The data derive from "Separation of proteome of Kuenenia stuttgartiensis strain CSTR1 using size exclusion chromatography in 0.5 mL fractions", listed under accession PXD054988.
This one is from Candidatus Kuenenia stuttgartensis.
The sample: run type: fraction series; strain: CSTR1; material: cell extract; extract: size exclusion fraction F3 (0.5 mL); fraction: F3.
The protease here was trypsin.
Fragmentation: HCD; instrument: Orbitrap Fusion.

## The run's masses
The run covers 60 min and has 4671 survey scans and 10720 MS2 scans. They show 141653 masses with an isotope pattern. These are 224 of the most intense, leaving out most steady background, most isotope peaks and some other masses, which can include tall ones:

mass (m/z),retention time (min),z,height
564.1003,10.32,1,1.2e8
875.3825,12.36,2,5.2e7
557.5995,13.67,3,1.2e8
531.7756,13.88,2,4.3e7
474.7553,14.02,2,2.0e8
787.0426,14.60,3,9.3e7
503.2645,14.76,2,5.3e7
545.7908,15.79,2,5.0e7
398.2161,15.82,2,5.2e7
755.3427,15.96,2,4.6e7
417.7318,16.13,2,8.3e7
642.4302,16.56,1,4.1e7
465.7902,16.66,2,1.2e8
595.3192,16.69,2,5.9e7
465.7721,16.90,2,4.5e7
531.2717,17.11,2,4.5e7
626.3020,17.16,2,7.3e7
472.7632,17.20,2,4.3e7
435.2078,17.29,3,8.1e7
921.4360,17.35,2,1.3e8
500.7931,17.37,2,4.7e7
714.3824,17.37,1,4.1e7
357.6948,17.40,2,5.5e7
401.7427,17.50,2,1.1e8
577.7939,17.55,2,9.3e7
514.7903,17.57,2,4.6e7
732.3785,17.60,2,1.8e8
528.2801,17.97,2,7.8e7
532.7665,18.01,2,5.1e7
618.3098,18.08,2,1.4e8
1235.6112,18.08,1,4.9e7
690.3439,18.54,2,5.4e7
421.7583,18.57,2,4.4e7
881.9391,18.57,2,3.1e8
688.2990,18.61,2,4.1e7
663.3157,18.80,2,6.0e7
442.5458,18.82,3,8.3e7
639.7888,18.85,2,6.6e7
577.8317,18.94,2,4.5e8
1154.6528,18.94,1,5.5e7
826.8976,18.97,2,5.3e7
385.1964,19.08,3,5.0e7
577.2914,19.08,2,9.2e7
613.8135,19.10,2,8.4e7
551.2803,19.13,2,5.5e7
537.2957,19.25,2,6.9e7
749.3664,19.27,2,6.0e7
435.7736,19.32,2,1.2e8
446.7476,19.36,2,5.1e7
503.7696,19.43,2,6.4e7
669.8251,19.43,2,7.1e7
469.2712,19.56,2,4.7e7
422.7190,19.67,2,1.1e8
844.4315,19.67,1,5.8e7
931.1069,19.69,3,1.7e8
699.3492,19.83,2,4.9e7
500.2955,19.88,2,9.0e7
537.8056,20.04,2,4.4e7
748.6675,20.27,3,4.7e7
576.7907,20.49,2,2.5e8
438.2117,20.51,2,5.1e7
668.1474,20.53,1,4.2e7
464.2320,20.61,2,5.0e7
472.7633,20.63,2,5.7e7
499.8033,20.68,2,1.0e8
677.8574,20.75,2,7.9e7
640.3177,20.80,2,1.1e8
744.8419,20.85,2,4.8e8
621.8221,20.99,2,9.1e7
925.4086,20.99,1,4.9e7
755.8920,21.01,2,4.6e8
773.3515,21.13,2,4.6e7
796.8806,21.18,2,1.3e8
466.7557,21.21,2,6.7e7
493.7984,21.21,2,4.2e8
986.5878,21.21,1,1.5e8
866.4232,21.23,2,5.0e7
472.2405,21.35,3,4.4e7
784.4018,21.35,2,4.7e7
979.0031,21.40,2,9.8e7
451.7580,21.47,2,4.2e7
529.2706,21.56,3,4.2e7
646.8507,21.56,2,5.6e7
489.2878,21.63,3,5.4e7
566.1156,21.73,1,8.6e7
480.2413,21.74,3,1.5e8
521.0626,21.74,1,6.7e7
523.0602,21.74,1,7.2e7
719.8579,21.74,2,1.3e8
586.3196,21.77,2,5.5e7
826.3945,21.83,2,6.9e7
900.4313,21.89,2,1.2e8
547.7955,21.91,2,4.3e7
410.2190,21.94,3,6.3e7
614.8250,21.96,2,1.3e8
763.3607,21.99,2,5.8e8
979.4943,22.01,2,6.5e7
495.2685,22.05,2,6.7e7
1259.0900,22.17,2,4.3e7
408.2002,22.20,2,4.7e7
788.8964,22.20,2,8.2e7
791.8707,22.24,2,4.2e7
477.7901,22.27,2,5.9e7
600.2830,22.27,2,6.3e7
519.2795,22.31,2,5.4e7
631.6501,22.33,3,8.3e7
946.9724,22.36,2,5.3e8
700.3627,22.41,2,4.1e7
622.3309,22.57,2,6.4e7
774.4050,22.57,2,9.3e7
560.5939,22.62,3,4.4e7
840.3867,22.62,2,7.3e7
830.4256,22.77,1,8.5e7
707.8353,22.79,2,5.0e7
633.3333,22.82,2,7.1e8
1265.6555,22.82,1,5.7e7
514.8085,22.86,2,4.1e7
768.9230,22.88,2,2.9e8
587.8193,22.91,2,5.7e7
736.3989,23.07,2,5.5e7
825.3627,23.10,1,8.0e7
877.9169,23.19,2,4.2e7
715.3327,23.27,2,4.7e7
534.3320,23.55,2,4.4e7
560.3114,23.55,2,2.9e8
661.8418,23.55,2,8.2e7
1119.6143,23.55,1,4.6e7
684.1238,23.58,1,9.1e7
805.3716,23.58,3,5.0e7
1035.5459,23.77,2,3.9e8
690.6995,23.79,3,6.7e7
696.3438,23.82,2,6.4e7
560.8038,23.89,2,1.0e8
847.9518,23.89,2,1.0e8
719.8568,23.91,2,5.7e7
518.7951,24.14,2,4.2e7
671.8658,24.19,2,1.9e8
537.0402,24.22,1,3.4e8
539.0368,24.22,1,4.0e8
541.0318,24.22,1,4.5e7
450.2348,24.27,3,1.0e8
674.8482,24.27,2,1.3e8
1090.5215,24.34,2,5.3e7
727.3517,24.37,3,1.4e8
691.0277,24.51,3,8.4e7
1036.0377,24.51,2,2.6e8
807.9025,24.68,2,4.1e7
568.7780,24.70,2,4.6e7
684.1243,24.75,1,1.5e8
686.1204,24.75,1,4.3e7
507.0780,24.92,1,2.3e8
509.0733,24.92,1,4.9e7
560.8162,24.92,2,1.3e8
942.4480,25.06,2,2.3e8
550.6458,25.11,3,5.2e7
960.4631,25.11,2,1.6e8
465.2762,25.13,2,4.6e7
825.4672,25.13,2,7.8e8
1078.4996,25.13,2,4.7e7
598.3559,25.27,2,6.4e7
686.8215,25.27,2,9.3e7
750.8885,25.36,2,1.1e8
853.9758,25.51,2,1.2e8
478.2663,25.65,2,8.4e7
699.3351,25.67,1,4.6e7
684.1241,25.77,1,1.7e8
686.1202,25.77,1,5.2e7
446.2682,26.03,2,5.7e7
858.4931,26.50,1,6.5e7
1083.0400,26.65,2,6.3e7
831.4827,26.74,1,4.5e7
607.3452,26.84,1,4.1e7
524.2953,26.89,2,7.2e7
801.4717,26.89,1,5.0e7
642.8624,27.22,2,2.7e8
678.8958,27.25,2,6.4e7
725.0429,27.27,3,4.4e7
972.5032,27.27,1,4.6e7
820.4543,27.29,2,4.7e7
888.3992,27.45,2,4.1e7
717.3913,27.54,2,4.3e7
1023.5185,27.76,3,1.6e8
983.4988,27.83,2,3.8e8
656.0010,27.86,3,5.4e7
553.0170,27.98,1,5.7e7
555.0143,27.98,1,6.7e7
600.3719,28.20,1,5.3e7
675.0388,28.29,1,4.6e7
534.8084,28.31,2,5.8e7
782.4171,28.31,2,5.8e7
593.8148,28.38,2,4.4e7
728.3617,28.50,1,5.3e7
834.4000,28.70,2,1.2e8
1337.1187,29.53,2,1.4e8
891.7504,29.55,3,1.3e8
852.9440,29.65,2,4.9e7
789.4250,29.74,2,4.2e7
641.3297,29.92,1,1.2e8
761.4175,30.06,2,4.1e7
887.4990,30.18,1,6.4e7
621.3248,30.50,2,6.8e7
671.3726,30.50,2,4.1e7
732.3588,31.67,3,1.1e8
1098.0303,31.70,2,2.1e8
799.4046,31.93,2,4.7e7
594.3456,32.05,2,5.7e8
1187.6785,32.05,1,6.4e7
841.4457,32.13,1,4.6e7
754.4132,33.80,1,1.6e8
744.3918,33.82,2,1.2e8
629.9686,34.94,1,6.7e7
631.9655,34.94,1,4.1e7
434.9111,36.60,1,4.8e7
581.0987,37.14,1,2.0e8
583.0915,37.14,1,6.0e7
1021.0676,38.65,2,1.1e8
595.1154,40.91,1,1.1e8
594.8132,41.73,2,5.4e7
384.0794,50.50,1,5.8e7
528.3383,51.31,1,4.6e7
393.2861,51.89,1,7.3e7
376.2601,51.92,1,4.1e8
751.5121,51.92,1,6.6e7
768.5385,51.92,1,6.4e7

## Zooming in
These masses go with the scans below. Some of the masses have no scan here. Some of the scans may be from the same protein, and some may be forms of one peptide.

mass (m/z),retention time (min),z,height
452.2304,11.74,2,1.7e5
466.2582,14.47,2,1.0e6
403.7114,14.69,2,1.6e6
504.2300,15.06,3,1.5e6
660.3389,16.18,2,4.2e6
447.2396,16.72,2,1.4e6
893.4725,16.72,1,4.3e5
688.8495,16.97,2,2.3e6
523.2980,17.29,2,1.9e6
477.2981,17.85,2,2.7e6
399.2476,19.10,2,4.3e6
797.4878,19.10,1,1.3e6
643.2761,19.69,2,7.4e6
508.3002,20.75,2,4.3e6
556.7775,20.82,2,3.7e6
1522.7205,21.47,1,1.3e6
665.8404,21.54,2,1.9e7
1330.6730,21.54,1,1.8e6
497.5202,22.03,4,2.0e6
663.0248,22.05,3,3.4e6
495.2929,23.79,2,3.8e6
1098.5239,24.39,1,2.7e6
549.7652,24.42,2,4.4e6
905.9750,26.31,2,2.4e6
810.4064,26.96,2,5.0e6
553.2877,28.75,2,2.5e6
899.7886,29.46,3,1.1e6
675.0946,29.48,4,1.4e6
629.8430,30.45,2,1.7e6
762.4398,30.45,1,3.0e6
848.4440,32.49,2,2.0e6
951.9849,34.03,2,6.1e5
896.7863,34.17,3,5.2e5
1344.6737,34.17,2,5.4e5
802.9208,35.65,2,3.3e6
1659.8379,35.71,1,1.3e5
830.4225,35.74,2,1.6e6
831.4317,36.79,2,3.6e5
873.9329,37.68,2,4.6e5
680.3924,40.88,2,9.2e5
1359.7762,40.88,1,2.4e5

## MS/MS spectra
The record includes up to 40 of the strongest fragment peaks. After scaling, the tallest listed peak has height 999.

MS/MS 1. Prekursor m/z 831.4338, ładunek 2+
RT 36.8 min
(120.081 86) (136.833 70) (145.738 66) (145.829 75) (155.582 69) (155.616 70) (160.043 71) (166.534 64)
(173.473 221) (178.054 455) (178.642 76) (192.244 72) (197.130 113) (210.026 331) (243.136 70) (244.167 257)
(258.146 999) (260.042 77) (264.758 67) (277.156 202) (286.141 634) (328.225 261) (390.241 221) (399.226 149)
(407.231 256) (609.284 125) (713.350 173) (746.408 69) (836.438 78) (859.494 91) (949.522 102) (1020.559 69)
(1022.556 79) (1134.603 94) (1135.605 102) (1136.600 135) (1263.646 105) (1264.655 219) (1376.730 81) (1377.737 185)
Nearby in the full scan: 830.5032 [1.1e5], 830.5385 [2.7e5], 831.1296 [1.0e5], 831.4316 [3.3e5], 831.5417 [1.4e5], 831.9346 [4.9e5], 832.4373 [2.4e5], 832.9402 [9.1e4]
Sequence: (+57.02)-DLLENALNMAIYPK
Confidence in the match: 0.70
Alternative assignments: none in contention
Peak identities: y2 244.167 | y3 407.231 | y7 836.438 | y8 949.522 | y9 1020.559 | y10 1134.603 | y11 1263.646 | y12 1376.730 | b2 286.141 | b3 399.226 | b6 713.350 | a2 258.146 | int(LE) 243.136 | int(IY) 277.156 | y10 iso1 1135.605 | y10 iso2 1136.600

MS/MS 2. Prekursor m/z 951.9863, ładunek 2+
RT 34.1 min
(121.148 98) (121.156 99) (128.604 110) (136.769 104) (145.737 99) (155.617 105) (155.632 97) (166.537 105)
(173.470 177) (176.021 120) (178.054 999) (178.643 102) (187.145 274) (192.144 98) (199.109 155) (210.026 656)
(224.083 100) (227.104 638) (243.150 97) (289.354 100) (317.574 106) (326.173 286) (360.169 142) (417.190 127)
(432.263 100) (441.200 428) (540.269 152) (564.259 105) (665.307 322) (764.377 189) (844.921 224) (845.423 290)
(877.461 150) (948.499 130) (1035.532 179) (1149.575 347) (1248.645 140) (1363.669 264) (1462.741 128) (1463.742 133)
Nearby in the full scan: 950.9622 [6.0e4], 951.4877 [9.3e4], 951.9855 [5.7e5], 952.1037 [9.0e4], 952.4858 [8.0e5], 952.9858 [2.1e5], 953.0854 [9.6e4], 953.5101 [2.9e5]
Sequence: TLPEVDVNSALVTFGHGF
Confidence in the match: 0.99
Alternative assignments: none in contention
Peak identities: y3 360.169 | y4 417.190 | y5 564.259 | y6 665.307 | y7 764.377 | y8 877.461 | y9 948.499 | y10 1035.532 | y11 1149.575 | y12 1248.645 | y13 1363.669 | y14 1462.741 | y16^2+ 844.921 | a2 187.145 | int(PEV) 326.173 | int(PEVD) 441.200 | int(PEVDV) 540.269 | y16^2+ iso1 845.423 | y14 iso1 1463.742

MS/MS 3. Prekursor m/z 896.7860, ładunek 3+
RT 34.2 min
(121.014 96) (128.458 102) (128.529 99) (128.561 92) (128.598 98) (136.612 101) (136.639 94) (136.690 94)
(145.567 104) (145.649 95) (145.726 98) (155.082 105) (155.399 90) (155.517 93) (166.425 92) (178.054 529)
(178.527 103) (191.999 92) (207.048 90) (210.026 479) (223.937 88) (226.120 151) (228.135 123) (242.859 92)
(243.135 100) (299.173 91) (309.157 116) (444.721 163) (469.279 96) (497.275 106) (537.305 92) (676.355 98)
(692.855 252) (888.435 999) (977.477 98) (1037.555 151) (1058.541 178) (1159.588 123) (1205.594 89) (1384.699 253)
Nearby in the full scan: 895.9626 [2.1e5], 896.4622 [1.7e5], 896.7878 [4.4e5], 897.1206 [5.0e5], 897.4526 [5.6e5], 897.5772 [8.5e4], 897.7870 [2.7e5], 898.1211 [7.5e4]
Sequence: GVAAYLGMDVIDVPGATGLPDTDIEAK
Confidence in the match: 0.90
Alternative assignments: none in contention
Peak identities: y6 676.355 | y8 888.435 | y8^2+ 444.721 | y10 1058.541 | y11 1159.588 | y14 1384.699 | y14^2+ 692.855 | b3 228.135 | b4 299.173 | b10 977.477 | b12 1205.594 | int(PGA) 226.120 | int(PGATGL) 497.275

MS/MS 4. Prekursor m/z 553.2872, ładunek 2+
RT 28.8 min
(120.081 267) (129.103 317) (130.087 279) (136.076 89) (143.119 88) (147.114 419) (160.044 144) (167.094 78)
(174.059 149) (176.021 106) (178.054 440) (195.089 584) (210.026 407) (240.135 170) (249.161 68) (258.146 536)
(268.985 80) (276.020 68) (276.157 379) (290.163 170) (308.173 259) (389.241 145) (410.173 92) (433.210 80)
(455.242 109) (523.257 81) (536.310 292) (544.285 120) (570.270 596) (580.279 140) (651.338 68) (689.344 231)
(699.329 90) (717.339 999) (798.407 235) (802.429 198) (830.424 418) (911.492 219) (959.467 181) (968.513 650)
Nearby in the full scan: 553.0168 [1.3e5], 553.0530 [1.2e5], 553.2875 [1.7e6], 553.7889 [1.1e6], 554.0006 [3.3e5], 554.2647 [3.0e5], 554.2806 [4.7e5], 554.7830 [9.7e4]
Sequence: HGIFDFIEK
Confidence in the match: 0.99
Alternative assignments: none in contention
Peak identities: y1 147.114 | y2 276.157 | y3 389.241 | y4 536.310 | y5 651.338 | y6 798.407 | y7 911.492 | y8 968.513 | b2 195.089 | b3 308.173 | b4 455.242 | b5 570.270 | b6 717.339 | b7 830.424 | b8 959.467 | y1-H2O 129.103 | y1-NH3 130.087 | y2-H2O 258.146 | b3-H2O 290.163 | b6-H2O 699.329 | a2 167.094 | a6 689.344 | a7 802.429 | precursor-H2O^2+ 544.285 | int(FDF) 410.173 | int(GIFD) 433.210 | int(IFDF) 523.257 | imm(F) 120.081

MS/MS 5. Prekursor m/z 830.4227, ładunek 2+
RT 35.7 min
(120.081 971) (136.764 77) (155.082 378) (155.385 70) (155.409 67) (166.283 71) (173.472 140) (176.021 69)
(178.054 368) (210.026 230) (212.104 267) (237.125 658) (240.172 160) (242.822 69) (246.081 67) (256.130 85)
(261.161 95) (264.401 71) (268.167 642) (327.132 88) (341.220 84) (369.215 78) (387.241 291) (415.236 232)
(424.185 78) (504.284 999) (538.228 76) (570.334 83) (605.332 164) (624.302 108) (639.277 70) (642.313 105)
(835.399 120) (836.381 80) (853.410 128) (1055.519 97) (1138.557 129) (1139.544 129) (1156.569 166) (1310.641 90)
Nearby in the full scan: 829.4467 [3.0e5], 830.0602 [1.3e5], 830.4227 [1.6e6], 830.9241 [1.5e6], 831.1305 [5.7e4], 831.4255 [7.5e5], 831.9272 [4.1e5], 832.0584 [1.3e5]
Sequence: GVFPNPDNTLTPGLFA
Confidence in the match: 0.90
Alternative assignments: none in contention
Peak identities: y2 237.125 | y5 504.284 | y6 605.332 | b10 1055.519 | b11 1156.569 | b13 1310.641 | b11-H2O 1138.557 | b11-NH3 1139.544 | int(PG) 155.082 | int(PN) 212.104 | int(TPG) 256.130 | int(LF) 261.161 | int(PGL) 268.167 | int(NPD) 327.132 | int(LTPG) 369.215 | int(PGLF) 415.236 | int(PNPD) 424.185 | int(PNPDN) 538.228 | int(PNPDNT) 639.277 | int(PDNTLT) 642.313 | imm(F) 120.081

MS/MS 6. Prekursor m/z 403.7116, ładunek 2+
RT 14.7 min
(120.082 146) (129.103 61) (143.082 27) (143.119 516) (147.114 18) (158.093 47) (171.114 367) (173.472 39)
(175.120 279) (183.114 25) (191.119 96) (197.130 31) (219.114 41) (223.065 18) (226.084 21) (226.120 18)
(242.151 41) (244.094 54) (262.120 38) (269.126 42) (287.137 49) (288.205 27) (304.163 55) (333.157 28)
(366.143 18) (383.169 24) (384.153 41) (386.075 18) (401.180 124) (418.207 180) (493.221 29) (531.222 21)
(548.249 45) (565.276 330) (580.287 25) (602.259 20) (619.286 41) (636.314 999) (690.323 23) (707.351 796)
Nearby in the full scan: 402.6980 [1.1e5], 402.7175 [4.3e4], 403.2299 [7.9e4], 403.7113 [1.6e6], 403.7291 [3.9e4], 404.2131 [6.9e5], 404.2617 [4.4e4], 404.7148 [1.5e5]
Sequence: VAAFNER
Confidence in the match: 0.99
Alternative assignments: none in contention
Peak identities: y1 175.120 | y2 304.163 | y3 418.207 | y4 565.276 | y5 636.314 | y6 707.351 | b2 171.114 | b3 242.151 | y1-NH3 158.093 | y2-NH3 287.137 | y3-NH3 401.180 | y4-NH3 548.249 | y5-NH3 619.286 | y6-NH3 690.323 | a2 143.119 | int(AA) 143.082 | int(AF-CO) 191.119 | int(AF) 219.114 | int(NE-H2O) 226.084 | int(NE) 244.094 | int(FN) 262.120 | int(AFN) 333.157 | imm(F) 120.082

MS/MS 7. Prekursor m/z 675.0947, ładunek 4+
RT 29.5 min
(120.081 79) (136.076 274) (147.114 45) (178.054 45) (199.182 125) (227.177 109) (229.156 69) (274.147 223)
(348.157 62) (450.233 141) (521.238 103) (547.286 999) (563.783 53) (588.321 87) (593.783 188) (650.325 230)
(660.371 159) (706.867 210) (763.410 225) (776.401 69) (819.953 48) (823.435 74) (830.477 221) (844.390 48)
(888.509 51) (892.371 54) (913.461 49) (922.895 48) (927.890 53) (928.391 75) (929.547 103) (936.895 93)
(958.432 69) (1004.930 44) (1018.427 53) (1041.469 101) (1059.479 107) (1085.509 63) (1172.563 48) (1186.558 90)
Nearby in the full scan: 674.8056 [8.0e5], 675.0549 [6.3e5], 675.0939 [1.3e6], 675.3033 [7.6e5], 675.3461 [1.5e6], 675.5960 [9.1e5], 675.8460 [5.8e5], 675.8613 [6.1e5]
Sequence: LFHETSENTLLIITGDHSTPC(+57.02)ALK
Confidence in the match: 0.99
Alternative assignments: none in contention
Peak identities: y1 147.114 | y5 588.321 | y7 776.401 | y8 913.461 | y10 1085.509 | y11 1186.558 | y11^2+ 593.783 | y12^2+ 650.325 | y13^2+ 706.867 | y14^2+ 763.410 | y15^2+ 819.953 | b7 844.390 | b8 958.432 | b9 1059.479 | b10 1172.563 | b9-H2O 1041.469 | b9-H2O^2+ 521.238 | imm(F) 120.081

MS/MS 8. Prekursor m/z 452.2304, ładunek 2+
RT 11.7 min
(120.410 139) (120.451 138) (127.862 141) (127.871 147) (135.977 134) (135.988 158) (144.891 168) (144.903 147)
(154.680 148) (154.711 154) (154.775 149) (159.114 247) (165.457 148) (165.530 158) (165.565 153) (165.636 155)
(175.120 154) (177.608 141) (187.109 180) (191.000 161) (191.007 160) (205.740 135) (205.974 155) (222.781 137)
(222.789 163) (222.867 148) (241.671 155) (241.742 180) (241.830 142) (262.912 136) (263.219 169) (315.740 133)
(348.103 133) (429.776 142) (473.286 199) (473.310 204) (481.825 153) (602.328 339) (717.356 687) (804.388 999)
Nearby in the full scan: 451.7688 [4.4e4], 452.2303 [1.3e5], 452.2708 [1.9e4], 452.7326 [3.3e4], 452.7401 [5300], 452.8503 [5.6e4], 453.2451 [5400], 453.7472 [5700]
Sequence: VSDEQVAR
Confidence in the match: 0.99
Alternative assignments: none in contention
Peak identities: y1 175.120 | y4 473.286 | y5 602.328 | y6 717.356 | y7 804.388 | b2 187.109 | a2 159.114

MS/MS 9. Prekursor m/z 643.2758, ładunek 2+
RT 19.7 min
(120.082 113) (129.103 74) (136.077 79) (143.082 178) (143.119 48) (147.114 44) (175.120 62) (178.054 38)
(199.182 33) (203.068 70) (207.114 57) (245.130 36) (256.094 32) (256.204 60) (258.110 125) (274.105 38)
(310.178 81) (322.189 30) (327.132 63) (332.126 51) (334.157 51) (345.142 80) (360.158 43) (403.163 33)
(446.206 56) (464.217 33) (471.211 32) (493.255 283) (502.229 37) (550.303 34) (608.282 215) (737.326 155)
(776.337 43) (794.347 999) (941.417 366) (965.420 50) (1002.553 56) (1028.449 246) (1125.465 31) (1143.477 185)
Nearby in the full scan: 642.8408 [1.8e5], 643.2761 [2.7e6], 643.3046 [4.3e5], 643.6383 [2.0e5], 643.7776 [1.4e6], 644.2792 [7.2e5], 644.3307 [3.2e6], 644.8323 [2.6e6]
Sequence: AADSFGEDGNFR
Confidence in the match: 0.99
Alternative assignments: none in contention
Peak identities: y1 175.120 | y2 322.189 | y4 493.255 | y5 608.282 | y6 737.326 | y7 794.347 | y8 941.417 | y8^2+ 471.211 | y9 1028.449 | y10 1143.477 | b2 143.082 | b3 258.110 | b4 345.142 | y6-H2O^2+ 360.158 | y7-H2O 776.337 | y10-H2O 1125.465 | b4-H2O 327.132 | int(DS) 203.068 | int(ADS-H2O) 256.094 | int(ADS) 274.105 | imm(F) 120.082

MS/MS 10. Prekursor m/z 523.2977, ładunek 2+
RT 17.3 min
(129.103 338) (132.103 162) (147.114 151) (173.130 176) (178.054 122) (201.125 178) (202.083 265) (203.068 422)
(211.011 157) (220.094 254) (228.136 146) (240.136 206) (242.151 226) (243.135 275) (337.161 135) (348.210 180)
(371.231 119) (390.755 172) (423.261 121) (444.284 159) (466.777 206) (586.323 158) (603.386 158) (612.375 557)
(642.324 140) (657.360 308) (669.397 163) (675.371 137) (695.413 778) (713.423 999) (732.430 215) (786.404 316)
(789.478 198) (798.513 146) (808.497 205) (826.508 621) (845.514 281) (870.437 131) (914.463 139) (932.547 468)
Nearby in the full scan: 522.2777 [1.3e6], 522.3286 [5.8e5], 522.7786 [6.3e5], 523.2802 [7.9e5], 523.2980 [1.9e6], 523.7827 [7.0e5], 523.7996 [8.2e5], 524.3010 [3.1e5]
Sequence: not identified

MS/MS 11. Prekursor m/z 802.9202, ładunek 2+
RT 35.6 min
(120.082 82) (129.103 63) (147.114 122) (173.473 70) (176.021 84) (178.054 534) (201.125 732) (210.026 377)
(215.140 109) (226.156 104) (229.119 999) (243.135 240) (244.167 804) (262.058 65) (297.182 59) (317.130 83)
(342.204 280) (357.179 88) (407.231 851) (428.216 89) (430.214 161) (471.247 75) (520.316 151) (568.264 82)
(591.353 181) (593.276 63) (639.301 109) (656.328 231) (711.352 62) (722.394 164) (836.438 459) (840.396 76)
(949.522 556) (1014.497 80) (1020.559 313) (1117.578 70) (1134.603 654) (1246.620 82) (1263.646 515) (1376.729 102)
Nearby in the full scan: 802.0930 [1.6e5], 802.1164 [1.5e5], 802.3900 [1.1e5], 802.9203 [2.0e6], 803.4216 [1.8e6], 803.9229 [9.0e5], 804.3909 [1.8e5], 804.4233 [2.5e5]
Sequence: DLLENALNMAIYPK
Confidence in the match: 0.99
Alternative assignments: none in contention
Peak identities: y1 147.114 | y2 244.167 | y3 407.231 | y4 520.316 | y5 591.353 | y6 722.394 | y7 836.438 | y8 949.522 | y9 1020.559 | y10 1134.603 | y11 1263.646 | y12 1376.729 | b2 229.119 | b3 342.204 | b4 471.247 | b6 656.328 | b9 1014.497 | y1-H2O 129.103 | y2-H2O 226.156 | y10-NH3 1117.578 | y11-NH3 1246.620 | b5-NH3 568.264 | b6-NH3 639.301 | a2 201.125 | int(LE-CO) 215.140 | int(LE) 243.135 | int(NMA) 317.130 | int(LEN) 357.179 | int(LENA) 428.216 | int(ALNM) 430.214

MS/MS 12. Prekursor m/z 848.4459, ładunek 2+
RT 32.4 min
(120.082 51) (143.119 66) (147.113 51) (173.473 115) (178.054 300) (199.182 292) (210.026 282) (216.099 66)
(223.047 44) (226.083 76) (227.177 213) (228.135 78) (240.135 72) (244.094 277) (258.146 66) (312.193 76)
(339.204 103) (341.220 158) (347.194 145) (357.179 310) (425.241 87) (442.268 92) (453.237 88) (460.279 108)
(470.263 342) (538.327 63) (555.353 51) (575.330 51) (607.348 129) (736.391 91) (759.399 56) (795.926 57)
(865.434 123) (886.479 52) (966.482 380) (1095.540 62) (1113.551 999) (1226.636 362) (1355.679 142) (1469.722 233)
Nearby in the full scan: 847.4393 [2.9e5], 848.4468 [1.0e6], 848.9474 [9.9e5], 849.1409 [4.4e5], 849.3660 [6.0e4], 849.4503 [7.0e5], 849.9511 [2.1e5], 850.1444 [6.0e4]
Sequence: ILNEIFTEEFLAEK
Confidence in the match: 0.99
Alternative assignments: none in contention
Peak identities: y1 147.113 | y3 347.194 | y4 460.279 | y5 607.348 | y6 736.391 | y7 865.434 | y8 966.482 | y9 1113.551 | y10 1226.636 | y11 1355.679 | y12 1469.722 | b2 227.177 | b3 341.220 | b4 470.263 | y2-H2O 258.146 | y4-H2O 442.268 | y9-H2O 1095.540 | b4-NH3 453.237 | a2 199.182 | int(NE-CO) 216.099 | int(NE-H2O) 226.083 | int(LN) 228.135 | int(NE) 244.094 | int(LNE) 357.179 | imm(F) 120.082

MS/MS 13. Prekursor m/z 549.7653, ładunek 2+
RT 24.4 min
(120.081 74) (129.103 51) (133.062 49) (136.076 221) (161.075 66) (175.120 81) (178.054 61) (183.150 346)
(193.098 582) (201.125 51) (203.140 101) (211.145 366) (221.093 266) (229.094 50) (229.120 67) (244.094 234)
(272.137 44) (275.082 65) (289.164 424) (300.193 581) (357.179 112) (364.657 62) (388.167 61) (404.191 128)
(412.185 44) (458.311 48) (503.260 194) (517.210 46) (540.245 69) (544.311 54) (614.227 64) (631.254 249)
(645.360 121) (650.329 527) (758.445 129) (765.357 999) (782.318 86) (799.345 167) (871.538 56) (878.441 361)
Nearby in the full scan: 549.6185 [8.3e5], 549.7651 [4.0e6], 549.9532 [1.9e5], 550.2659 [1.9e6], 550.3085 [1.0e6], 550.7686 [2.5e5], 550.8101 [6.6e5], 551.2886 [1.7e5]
Sequence: GYIDFVDNR
Confidence in the match: 0.99
Alternative assignments: none in contention
Peak identities: y1 175.120 | y2 289.164 | y3 404.191 | y4 503.260 | y5 650.329 | y6 765.357 | y7 878.441 | b2 221.093 | y2-NH3 272.137 | a2 193.098 | int(ID-CO) 201.125 | int(ID) 229.120 | imm(F) 120.081 | imm(Y) 136.076

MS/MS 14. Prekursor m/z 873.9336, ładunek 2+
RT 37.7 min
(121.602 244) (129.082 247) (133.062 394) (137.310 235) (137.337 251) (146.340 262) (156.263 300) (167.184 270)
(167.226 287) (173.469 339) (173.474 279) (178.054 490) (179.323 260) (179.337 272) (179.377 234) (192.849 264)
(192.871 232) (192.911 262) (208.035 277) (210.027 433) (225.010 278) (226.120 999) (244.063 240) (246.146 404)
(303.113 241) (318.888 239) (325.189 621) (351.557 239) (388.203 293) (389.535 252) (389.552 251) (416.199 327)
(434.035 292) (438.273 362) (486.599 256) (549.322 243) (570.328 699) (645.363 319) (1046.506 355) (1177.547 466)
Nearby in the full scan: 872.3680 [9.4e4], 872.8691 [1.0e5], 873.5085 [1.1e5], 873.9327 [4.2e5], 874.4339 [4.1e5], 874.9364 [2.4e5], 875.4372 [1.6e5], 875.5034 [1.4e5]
Sequence: GGMGIITGMDIMPQVLN
Confidence in the match: 0.90
Alternative assignments: none in contention
Peak identities: y1 133.062 | y2 246.146 | y5 570.328 | b4 303.113 | b5 416.199 | b11 1046.506 | b12 1177.547 | a5 388.203 | int(PQV) 325.189 | int(PQVL) 438.273

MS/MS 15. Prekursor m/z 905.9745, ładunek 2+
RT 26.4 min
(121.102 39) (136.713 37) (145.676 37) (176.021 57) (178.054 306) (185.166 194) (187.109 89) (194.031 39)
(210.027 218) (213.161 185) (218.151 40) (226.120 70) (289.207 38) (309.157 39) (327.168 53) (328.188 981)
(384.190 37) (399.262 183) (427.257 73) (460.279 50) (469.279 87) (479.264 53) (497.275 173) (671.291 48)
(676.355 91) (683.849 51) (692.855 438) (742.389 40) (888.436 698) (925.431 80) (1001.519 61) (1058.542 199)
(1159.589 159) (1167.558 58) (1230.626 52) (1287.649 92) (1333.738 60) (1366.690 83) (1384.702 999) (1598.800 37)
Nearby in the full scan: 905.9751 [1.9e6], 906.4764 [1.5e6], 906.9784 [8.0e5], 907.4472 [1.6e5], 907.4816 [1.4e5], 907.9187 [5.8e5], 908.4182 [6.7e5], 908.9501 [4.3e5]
Compared with scan 3, the neutral mass is about 877.40 Da lighter. Recurring here: that scan's y6, y8, y10, y11, y14 and y14^2+. Moved by the same mass: scan 3's b12 to 328.188 (b3 here).
Sequence: VIDVPGATGLPDTDIEAK
Confidence in the match: 0.99
Alternative assignments: none in contention
Peak identities: y2 218.151 | y4 460.279 | y6 676.355 | y8 888.436 | y9 1001.519 | y10 1058.542 | y11 1159.589 | y12 1230.626 | y13 1287.649 | y14 1384.702 | y14^2+ 692.855 | y15^2+ 742.389 | y16 1598.800 | b2 213.161 | b3 328.188 | b4 427.257 | y14-H2O 1366.690 | y14-H2O^2+ 683.849 | a2 185.166 | a4 399.262 | int(PGA) 226.120 | int(PGAT) 327.168 | int(PGATG) 384.190 | int(PGATGL) 497.275 | int(PDTDIE) 671.291

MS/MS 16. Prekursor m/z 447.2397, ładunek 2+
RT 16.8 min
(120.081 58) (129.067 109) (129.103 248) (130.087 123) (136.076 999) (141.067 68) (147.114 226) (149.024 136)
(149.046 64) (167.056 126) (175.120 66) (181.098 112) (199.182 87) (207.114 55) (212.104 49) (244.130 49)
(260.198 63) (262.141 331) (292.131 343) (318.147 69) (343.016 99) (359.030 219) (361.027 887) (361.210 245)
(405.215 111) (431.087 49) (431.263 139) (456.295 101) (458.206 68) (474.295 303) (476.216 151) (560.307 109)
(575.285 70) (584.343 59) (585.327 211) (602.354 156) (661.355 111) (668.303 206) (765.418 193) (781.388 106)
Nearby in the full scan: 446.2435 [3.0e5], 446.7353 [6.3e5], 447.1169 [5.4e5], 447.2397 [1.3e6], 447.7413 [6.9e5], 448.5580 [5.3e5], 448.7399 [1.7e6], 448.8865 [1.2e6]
Sequence: GAYQIVDK
Confidence in the match: 0.99
Alternative assignments: none in contention
Peak identities: y1 147.114 | y2 262.141 | y3 361.210 | y4 474.295 | y5 602.354 | y6 765.418 | b2 129.067 | b3 292.131 | y1-H2O 129.103 | y1-NH3 130.087 | y2-H2O 244.130 | y5-H2O 584.343 | y5-NH3 585.327 | int(YQI) 405.215 | imm(Y) 136.076

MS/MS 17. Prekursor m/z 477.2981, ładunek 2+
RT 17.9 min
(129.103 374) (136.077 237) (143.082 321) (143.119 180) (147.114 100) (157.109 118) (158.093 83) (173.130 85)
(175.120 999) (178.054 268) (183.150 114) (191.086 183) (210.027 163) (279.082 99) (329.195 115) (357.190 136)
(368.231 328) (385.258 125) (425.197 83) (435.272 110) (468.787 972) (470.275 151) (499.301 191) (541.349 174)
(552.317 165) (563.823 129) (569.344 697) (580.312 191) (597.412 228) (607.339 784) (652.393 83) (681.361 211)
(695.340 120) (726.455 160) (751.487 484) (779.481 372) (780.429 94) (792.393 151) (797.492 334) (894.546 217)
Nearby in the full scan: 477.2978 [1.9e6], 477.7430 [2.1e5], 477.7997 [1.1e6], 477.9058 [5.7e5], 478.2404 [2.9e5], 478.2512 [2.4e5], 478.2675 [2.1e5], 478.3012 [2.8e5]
Sequence: RAEIVPIR
Confidence in the match: 0.99
Alternative assignments: none in contention
Peak identities: y1 175.120 | y3 385.258 | y5 597.412 | y6 726.455 | y7 797.492 | b3 357.190 | b4 470.275 | b5 569.344 | b7 779.481 | y1-H2O 157.109 | y1-NH3 158.093 | y3-NH3 368.231 | b5-NH3 552.317 | a3 329.195 | a5 541.349 | a7 751.487 | precursor-NH3^2+ 468.787

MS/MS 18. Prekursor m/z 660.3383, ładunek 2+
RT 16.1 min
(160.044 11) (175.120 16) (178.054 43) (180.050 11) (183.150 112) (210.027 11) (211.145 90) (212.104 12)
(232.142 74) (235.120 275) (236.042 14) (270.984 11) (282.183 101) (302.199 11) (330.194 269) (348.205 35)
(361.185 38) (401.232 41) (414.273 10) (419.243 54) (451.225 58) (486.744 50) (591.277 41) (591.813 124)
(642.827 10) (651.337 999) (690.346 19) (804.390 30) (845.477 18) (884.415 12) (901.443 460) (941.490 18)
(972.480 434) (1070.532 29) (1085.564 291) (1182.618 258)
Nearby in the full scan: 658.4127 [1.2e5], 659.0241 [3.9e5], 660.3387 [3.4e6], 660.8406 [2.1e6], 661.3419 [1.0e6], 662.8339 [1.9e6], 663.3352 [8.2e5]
Sequence: HPIAPNVTEEGR
Confidence in the match: 0.99
Alternative assignments: none in contention
Peak identities: y1 175.120 | y2 232.142 | y3 361.185 | y5 591.277 | y6 690.346 | y7 804.390 | y8 901.443 | y8^2+ 451.225 | y9 972.480 | y9^2+ 486.744 | y10 1085.564 | y11 1182.618 | y11^2+ 591.813 | b2 235.120 | b3 348.205 | b4 419.243 | y8-NH3 884.415 | b3-H2O 330.194 | b4-H2O 401.232 | b9-H2O 941.490 | b10-H2O 1070.532 | precursor-H2O^2+ 651.337 | int(PI-CO) 183.150 | int(PI) 211.145 | int(PN) 212.104 | int(PIA) 282.183

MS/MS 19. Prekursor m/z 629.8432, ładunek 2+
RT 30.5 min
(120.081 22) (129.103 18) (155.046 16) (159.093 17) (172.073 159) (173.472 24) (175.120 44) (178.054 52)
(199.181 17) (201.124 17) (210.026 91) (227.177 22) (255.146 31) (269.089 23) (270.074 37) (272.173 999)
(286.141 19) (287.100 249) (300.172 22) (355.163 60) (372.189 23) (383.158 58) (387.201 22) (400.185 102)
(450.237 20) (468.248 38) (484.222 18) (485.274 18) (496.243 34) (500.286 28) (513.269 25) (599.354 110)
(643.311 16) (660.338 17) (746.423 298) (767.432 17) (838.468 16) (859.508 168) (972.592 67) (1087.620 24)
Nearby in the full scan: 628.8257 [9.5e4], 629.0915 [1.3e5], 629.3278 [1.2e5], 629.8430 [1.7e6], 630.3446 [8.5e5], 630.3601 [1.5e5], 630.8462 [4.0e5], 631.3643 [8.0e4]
Sequence: NGDLLFVIDPR
Confidence in the match: 0.99
Alternative assignments: none in contention
Peak identities: y1 175.120 | y2 272.173 | y3 387.201 | y4 500.286 | y5 599.354 | y6 746.423 | y7 859.508 | y8 972.592 | y9 1087.620 | b2 172.073 | b3 287.100 | b4 400.185 | b5 513.269 | b6 660.338 | y2-NH3 255.146 | b2-NH3 155.046 | b3-H2O 269.089 | b3-NH3 270.074 | b4-NH3 383.158 | b5-NH3 496.243 | b6-NH3 643.311 | a4 372.189 | a5 485.274 | int(LL-CO) 199.181 | int(LL) 227.177 | int(GDL) 286.141 | imm(F) 120.081

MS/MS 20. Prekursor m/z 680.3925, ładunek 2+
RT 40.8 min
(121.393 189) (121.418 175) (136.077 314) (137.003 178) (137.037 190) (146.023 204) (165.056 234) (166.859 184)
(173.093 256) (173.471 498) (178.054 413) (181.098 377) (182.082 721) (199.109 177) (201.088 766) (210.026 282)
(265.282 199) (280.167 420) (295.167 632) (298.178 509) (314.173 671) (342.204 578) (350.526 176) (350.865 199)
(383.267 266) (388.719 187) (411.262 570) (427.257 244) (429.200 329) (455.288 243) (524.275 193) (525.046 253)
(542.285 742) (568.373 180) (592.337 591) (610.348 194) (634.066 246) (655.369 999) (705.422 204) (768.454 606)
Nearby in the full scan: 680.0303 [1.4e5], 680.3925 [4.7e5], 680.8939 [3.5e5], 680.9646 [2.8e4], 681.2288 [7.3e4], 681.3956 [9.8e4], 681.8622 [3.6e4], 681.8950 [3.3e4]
Sequence: AEIIDLLPTVLY
Confidence in the match: 0.99
Alternative assignments: none in contention
Peak identities: y1 182.082 | y2 295.167 | y5 592.337 | y6 705.422 | b2 201.088 | b3 314.173 | b4 427.257 | b5 542.285 | b6 655.369 | b7 768.454 | b5-H2O 524.275 | a2 173.093 | int(PT-H2O) 181.098 | int(PT) 199.109 | int(PTV-H2O) 280.167 | int(PTV) 298.178 | int(IID) 342.204 | int(LPTV) 411.262 | int(IIDL) 455.288 | imm(Y) 136.077

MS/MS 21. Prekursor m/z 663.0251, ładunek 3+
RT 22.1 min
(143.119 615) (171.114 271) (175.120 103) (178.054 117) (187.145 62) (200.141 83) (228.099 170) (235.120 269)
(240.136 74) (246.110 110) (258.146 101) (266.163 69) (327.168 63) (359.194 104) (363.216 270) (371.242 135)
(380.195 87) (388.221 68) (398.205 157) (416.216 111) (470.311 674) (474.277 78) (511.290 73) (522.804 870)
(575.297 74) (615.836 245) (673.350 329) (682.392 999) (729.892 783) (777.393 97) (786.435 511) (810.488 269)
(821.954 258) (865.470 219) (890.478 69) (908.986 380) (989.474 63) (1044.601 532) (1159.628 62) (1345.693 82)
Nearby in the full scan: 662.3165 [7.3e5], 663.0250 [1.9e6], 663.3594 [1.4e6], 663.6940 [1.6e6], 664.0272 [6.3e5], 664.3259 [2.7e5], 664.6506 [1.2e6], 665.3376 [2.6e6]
Sequence: GLSSAIIDADPHKPDVPVR
Confidence in the match: 0.99
Alternative assignments: none in contention
Peak identities: y1 175.120 | y3 371.242 | y4 470.311 | y6 682.392 | y7 810.488 | y8^2+ 474.277 | y9 1044.601 | y9^2+ 522.804 | y10 1159.628 | y11^2+ 615.836 | y12 1345.693 | y12^2+ 673.350 | y13^2+ 729.892 | y14^2+ 786.435 | y15^2+ 821.954 | y16^2+ 865.470 | y17^2+ 908.986 | b2 171.114 | b3 258.146 | b5 416.216 | b3-H2O 240.136 | b4-H2O 327.168 | b5-H2O 398.205 | b6-H2O 511.290 | a2 143.119 | a5 388.221 | int(SSA-H2O) 228.099 | int(PH) 235.120 | int(SSA) 246.110 | int(HK) 266.163 | int(LSSA) 359.194 | int(PHK) 363.216 | int(PHKPD) 575.297

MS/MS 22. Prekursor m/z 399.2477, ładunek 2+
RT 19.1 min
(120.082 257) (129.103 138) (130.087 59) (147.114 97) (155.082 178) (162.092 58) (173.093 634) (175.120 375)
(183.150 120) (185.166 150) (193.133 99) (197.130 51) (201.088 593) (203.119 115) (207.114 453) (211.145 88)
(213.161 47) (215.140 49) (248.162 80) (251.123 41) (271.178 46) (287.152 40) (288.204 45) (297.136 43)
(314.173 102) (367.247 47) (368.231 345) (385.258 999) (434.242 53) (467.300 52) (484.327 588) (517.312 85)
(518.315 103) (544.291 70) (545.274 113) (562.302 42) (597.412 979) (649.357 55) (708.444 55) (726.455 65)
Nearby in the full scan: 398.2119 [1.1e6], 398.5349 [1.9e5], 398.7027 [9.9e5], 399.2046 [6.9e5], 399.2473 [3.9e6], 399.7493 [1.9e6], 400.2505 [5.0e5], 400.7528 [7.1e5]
Compared with scan 17, this peptide measures about 156.10 Da lighter. The peaks in common include scan 17's y1, y3, y5 and y6. Shifted by that mass: that scan's b3 to 201.088 (b2 here), b4 to 314.173 (b3 here).
Sequence: AEIVPIR
Confidence in the match: 0.99
Alternative assignments: none in contention
Peak identities: y1 175.120 | y2 288.204 | y3 385.258 | y4 484.327 | y5 597.412 | y6 726.455 | b2 201.088 | b3 314.173 | y2-NH3 271.178 | y3-H2O 367.247 | y3-NH3 368.231 | y4-NH3 467.300 | y6-H2O 708.444 | a2 173.093 | int(PI-CO) 183.150 | int(IV-CO) 185.166 | int(VP) 197.130 | int(PI) 211.145 | int(IV) 213.161

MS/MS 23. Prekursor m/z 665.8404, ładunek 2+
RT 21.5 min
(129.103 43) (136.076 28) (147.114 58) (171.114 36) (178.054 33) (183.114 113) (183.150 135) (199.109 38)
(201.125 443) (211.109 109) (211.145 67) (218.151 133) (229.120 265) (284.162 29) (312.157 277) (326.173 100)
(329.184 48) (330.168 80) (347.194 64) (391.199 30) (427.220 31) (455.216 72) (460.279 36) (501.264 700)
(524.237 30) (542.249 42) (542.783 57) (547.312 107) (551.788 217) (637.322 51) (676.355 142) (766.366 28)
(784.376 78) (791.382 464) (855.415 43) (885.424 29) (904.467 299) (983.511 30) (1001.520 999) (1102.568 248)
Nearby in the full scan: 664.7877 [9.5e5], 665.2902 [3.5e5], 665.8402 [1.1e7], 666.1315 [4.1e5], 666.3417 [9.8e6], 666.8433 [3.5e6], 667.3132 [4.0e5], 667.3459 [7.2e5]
Sequence: EVTPLDESIEAK
Confidence in the match: 0.99
Alternative assignments: none in contention
Peak identities: y1 147.114 | y2 218.151 | y3 347.194 | y4 460.279 | y5 547.312 | y6 676.355 | y7 791.382 | y8 904.467 | y9 1001.520 | y9^2+ 501.264 | y10 1102.568 | y10^2+ 551.788 | b2 229.120 | b3 330.168 | b4 427.220 | b7 784.376 | y1-H2O 129.103 | y3-H2O 329.184 | y9-H2O 983.511 | y10-H2O^2+ 542.783 | b2-H2O 211.109 | b3-H2O 312.157 | b6-H2O 637.322 | b7-H2O 766.366 | a2 201.125 | int(TP-CO) 171.114 | int(PL-CO) 183.150 | int(TP) 199.109 | int(PL) 211.145 | int(PLD) 326.173 | int(PLDE) 455.216 | int(PLDES) 542.249

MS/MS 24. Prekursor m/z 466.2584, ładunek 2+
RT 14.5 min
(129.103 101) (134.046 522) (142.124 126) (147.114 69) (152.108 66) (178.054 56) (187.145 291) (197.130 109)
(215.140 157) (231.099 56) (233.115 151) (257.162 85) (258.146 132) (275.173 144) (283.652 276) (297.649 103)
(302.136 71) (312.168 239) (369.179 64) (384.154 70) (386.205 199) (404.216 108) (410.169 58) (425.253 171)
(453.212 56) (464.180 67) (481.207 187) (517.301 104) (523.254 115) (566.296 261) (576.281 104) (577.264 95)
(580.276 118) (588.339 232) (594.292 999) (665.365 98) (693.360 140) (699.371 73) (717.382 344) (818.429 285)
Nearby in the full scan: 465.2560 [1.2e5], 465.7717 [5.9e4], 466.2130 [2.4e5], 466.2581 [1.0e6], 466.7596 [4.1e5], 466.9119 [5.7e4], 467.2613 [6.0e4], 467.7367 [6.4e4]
Sequence: LTEAIEQK
Confidence in the match: 0.99
Alternative assignments: none in contention
Peak identities: y1 147.114 | y2 275.173 | y3 404.216 | y4 517.301 | y5 588.339 | y6 717.382 | y7 818.429 | b2 215.140 | y1-H2O 129.103 | y2-H2O 257.162 | y2-NH3 258.146 | y3-H2O 386.205 | y6-H2O 699.371 | b2-H2O 197.130 | a2 187.145 | int(TEA) 302.136

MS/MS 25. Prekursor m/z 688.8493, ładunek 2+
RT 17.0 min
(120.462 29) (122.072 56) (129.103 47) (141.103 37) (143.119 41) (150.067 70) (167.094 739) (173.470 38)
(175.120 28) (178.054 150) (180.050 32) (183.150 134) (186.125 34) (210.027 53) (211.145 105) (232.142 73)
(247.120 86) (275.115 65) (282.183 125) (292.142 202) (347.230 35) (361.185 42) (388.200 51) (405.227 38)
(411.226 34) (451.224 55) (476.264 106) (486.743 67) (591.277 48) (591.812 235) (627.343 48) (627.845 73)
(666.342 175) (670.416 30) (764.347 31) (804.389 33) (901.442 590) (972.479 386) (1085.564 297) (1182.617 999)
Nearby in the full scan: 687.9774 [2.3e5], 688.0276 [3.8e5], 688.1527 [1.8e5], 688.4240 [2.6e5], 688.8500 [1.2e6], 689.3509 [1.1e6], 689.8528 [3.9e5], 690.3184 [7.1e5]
Sequence: (+57.02)-HPIAPNVTEEGR
Confidence in the match: 0.50
Alternative assignments: H(+57.02)PIAPNVTEEGR, 0.40
Peak identities (first sequence): y1 175.120 | y2 232.142 | y3 361.185 | y5 591.277 | y7 804.389 | y8 901.442 | y8^2+ 451.224 | y9 972.479 | y9^2+ 486.743 | y10 1085.564 | y11 1182.617 | y11^2+ 591.812 | b2 292.142 | b3 405.227 | b4 476.264 | a1 167.094 | int(PI-CO) 183.150 | int(PI) 211.145 | int(PIA) 282.183

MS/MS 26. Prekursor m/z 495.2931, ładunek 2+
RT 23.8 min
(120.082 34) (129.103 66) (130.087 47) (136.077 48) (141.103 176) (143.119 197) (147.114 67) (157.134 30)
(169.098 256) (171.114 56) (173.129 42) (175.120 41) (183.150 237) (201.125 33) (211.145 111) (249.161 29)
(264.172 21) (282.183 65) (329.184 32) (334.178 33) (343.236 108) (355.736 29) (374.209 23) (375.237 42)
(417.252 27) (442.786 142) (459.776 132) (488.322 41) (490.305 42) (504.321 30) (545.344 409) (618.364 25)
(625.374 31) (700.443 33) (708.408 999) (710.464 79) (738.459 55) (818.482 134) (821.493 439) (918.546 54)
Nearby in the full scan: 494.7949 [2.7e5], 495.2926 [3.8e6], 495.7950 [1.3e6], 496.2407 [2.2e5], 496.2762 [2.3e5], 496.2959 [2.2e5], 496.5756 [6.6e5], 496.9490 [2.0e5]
Sequence: APIYGLISR
Confidence in the match: 0.99
Alternative assignments: none in contention
Peak identities: y1 175.120 | y3 375.237 | y4 488.322 | y5 545.344 | y6 708.408 | y7 821.493 | y8 918.546 | y8^2+ 459.776 | b2 169.098 | b3 282.183 | b3-H2O 264.172 | a2 141.103 | int(GL-CO) 143.119 | int(GL) 171.114 | int(IS-CO) 173.129 | int(PI-CO) 183.150 | int(IS) 201.125 | int(PI) 211.145 | int(IYG) 334.178 | int(PIY) 374.209 | imm(Y) 136.077

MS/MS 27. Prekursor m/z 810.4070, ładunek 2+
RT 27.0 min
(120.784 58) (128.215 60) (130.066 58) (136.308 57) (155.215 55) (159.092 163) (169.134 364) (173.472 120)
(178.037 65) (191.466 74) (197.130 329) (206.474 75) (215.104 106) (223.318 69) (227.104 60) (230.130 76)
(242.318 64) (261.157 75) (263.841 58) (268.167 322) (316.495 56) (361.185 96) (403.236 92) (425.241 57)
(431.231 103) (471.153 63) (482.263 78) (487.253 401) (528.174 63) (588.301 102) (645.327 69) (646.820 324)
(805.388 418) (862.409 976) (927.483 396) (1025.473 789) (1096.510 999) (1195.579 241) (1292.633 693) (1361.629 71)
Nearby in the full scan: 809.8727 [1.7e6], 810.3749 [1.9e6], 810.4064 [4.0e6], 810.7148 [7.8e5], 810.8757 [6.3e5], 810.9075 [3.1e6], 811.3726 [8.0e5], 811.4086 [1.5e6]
Sequence: VDIPVAYGPAFEGER
Confidence in the match: 0.99
Alternative assignments: none in contention
Peak identities: y3 361.185 | y7 805.388 | y8 862.409 | y9 1025.473 | y10 1096.510 | y11 1195.579 | y12 1292.633 | y12^2+ 646.820 | b2 215.104 | b4 425.241 | int(PV-CO) 169.134 | int(PV) 197.130 | int(PVA) 268.167 | int(PVAY) 431.231
Further peaks fit a co-eluting peptide: WADDGFPELTPENK, 2+, precursor 809.87. Ions: y2 261.157 | y4 487.253 | y5 588.301 | y8 927.483 | y12 1361.629

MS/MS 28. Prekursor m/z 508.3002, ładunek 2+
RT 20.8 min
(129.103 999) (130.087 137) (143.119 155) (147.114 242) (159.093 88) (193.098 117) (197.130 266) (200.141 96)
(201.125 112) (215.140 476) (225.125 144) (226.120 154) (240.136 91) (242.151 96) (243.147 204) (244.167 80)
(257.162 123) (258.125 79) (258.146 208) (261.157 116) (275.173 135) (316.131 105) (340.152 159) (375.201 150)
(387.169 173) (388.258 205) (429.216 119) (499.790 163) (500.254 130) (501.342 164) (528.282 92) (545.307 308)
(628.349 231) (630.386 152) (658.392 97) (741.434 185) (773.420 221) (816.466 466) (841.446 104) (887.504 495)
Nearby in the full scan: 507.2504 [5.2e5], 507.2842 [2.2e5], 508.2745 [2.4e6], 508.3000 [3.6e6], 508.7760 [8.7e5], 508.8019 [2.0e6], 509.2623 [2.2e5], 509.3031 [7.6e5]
Sequence: KAWEILQK
Confidence in the match: 0.99
Alternative assignments: none in contention
Peak identities: y1 147.114 | y2 275.173 | y3 388.258 | y4 501.342 | y5 630.386 | y6 816.466 | y7 887.504 | b2 200.141 | b5 628.349 | b6 741.434 | y1-H2O 129.103 | y1-NH3 130.087 | y2-H2O 257.162 | y2-NH3 258.146 | precursor-NH3^2+ 499.790 | int(AWE) 387.169 | int(WEI) 429.216 | int(AWEI) 500.254 | imm(W) 159.093

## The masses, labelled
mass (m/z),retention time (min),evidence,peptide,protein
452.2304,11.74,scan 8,VSDEQVAR,MexE
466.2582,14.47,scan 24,LTEAIEQK,acsB
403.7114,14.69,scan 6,VAAFNER,apgM1
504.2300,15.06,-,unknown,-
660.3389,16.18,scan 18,HPIAPNVTEEGR,Exported protein (Q1Q250)
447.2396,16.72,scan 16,GAYQIVDK,acsB
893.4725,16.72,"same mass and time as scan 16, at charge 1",GAYQIVDK,acsB
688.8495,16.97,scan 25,(+57.02)-HPIAPNVTEEGR (site uncertain),Exported protein (Q1Q250)
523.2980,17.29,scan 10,unknown,-
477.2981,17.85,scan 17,RAEIVPIR,Exported protein (Q1Q250)
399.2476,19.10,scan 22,AEIVPIR,Exported protein (Q1Q250)
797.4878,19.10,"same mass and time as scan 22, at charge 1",AEIVPIR,Exported protein (Q1Q250)
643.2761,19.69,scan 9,AADSFGEDGNFR,apgM1
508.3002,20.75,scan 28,KAWEILQK,apgM1
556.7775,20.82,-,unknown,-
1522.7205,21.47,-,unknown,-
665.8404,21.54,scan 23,EVTPLDESIEAK,apgM1
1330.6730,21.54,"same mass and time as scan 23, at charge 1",EVTPLDESIEAK,apgM1
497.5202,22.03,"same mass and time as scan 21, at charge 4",GLSSAIIDADPHKPDVPVR,apgM1
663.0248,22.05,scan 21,GLSSAIIDADPHKPDVPVR,apgM1
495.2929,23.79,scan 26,APIYGLISR,MexE
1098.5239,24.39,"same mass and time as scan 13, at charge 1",GYIDFVDNR,MexE
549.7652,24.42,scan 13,GYIDFVDNR,MexE
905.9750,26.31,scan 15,VIDVPGATGLPDTDIEAK,apgM1
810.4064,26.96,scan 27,VDIPVAYGPAFEGER,acsB
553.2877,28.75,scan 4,HGIFDFIEK,Type I phosphodiesterase / nucleotide pyrophosphatase (Q1PUQ8)
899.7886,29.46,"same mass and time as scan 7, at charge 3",LFHETSENTLLIITGDHSTPC(+57.02)ALK,apgM1
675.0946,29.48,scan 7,LFHETSENTLLIITGDHSTPC(+57.02)ALK,apgM1
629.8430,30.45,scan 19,NGDLLFVIDPR,MexE
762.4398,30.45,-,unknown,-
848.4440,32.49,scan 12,ILNEIFTEEFLAEK,Type I phosphodiesterase / nucleotide pyrophosphatase (Q1PUQ8)
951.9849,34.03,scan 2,TLPEVDVNSALVTFGHGF,Exported protein (Q1Q250)
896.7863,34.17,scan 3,GVAAYLGMDVIDVPGATGLPDTDIEAK,apgM1
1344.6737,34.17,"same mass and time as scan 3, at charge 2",GVAAYLGMDVIDVPGATGLPDTDIEAK,apgM1
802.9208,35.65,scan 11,DLLENALNMAIYPK,Exported protein (Q1Q250)
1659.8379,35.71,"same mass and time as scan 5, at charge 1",GVFPNPDNTLTPGLFA,MexE
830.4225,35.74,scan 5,GVFPNPDNTLTPGLFA,MexE
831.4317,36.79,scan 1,(+57.02)-DLLENALNMAIYPK (uncertain),"Exported protein (Q1Q250), if the peptide is right"
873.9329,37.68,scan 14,GGMGIITGMDIMPQVLN,apgM1
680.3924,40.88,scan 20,AEIIDLLPTVLY,Type I phosphodiesterase / nucleotide pyrophosphatase (Q1PUQ8)
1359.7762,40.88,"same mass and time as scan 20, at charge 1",AEIIDLLPTVLY,Type I phosphodiesterase / nucleotide pyrophosphatase (Q1PUQ8)

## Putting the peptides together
- Scans 2, 11, 17, 18, 22 and 25: 5 peptides of Exported protein (MotB_1, Q1Q250, Kuenenia stuttgartiensis). These scans cover residues 99-116, 135-148, 372-383 and 388-395 of its 395 residues. Scan 1 may belong here too.
- Scans 3, 6, 7, 9, 14, 15, 21, 23 and 28: 9 peptides of 2,3-bisphosphoglycerate-independent phosphoglycerate mutase 1 (apgM1, Q1Q1J1, Kuenenia stuttgartiensis). These scans cover residues 155-185, 197-204, 255-281, 301-312, 327-350, 371-377 and 382-398 of its 408 residues.
- Scans 4, 12 and 20: 3 peptides of Type I phosphodiesterase / nucleotide pyrophosphatase (KsCSTR_38870, Q1PUQ8, Kuenenia stuttgartiensis). These scans cover residues 68-76, 457-468 and 482-495 of its 533 residues.
- Scans 5, 8, 13, 19 and 26: 5 peptides of RND multidrug efflux membrane fusion protein MexE-like protein (MexE, Q1PZQ8, Kuenenia stuttgartiensis). These scans cover residues 96-106, 154-161, 185-193, 267-275 and 287-302 of its 400 residues.
- Scans 16, 24 and 27: 3 peptides of CO-methylating acetyl-CoA synthase (acsB, Q1PYY9, Kuenenia stuttgartiensis). These scans cover residues 12-19, 24-31 and 317-331 of its 727 residues.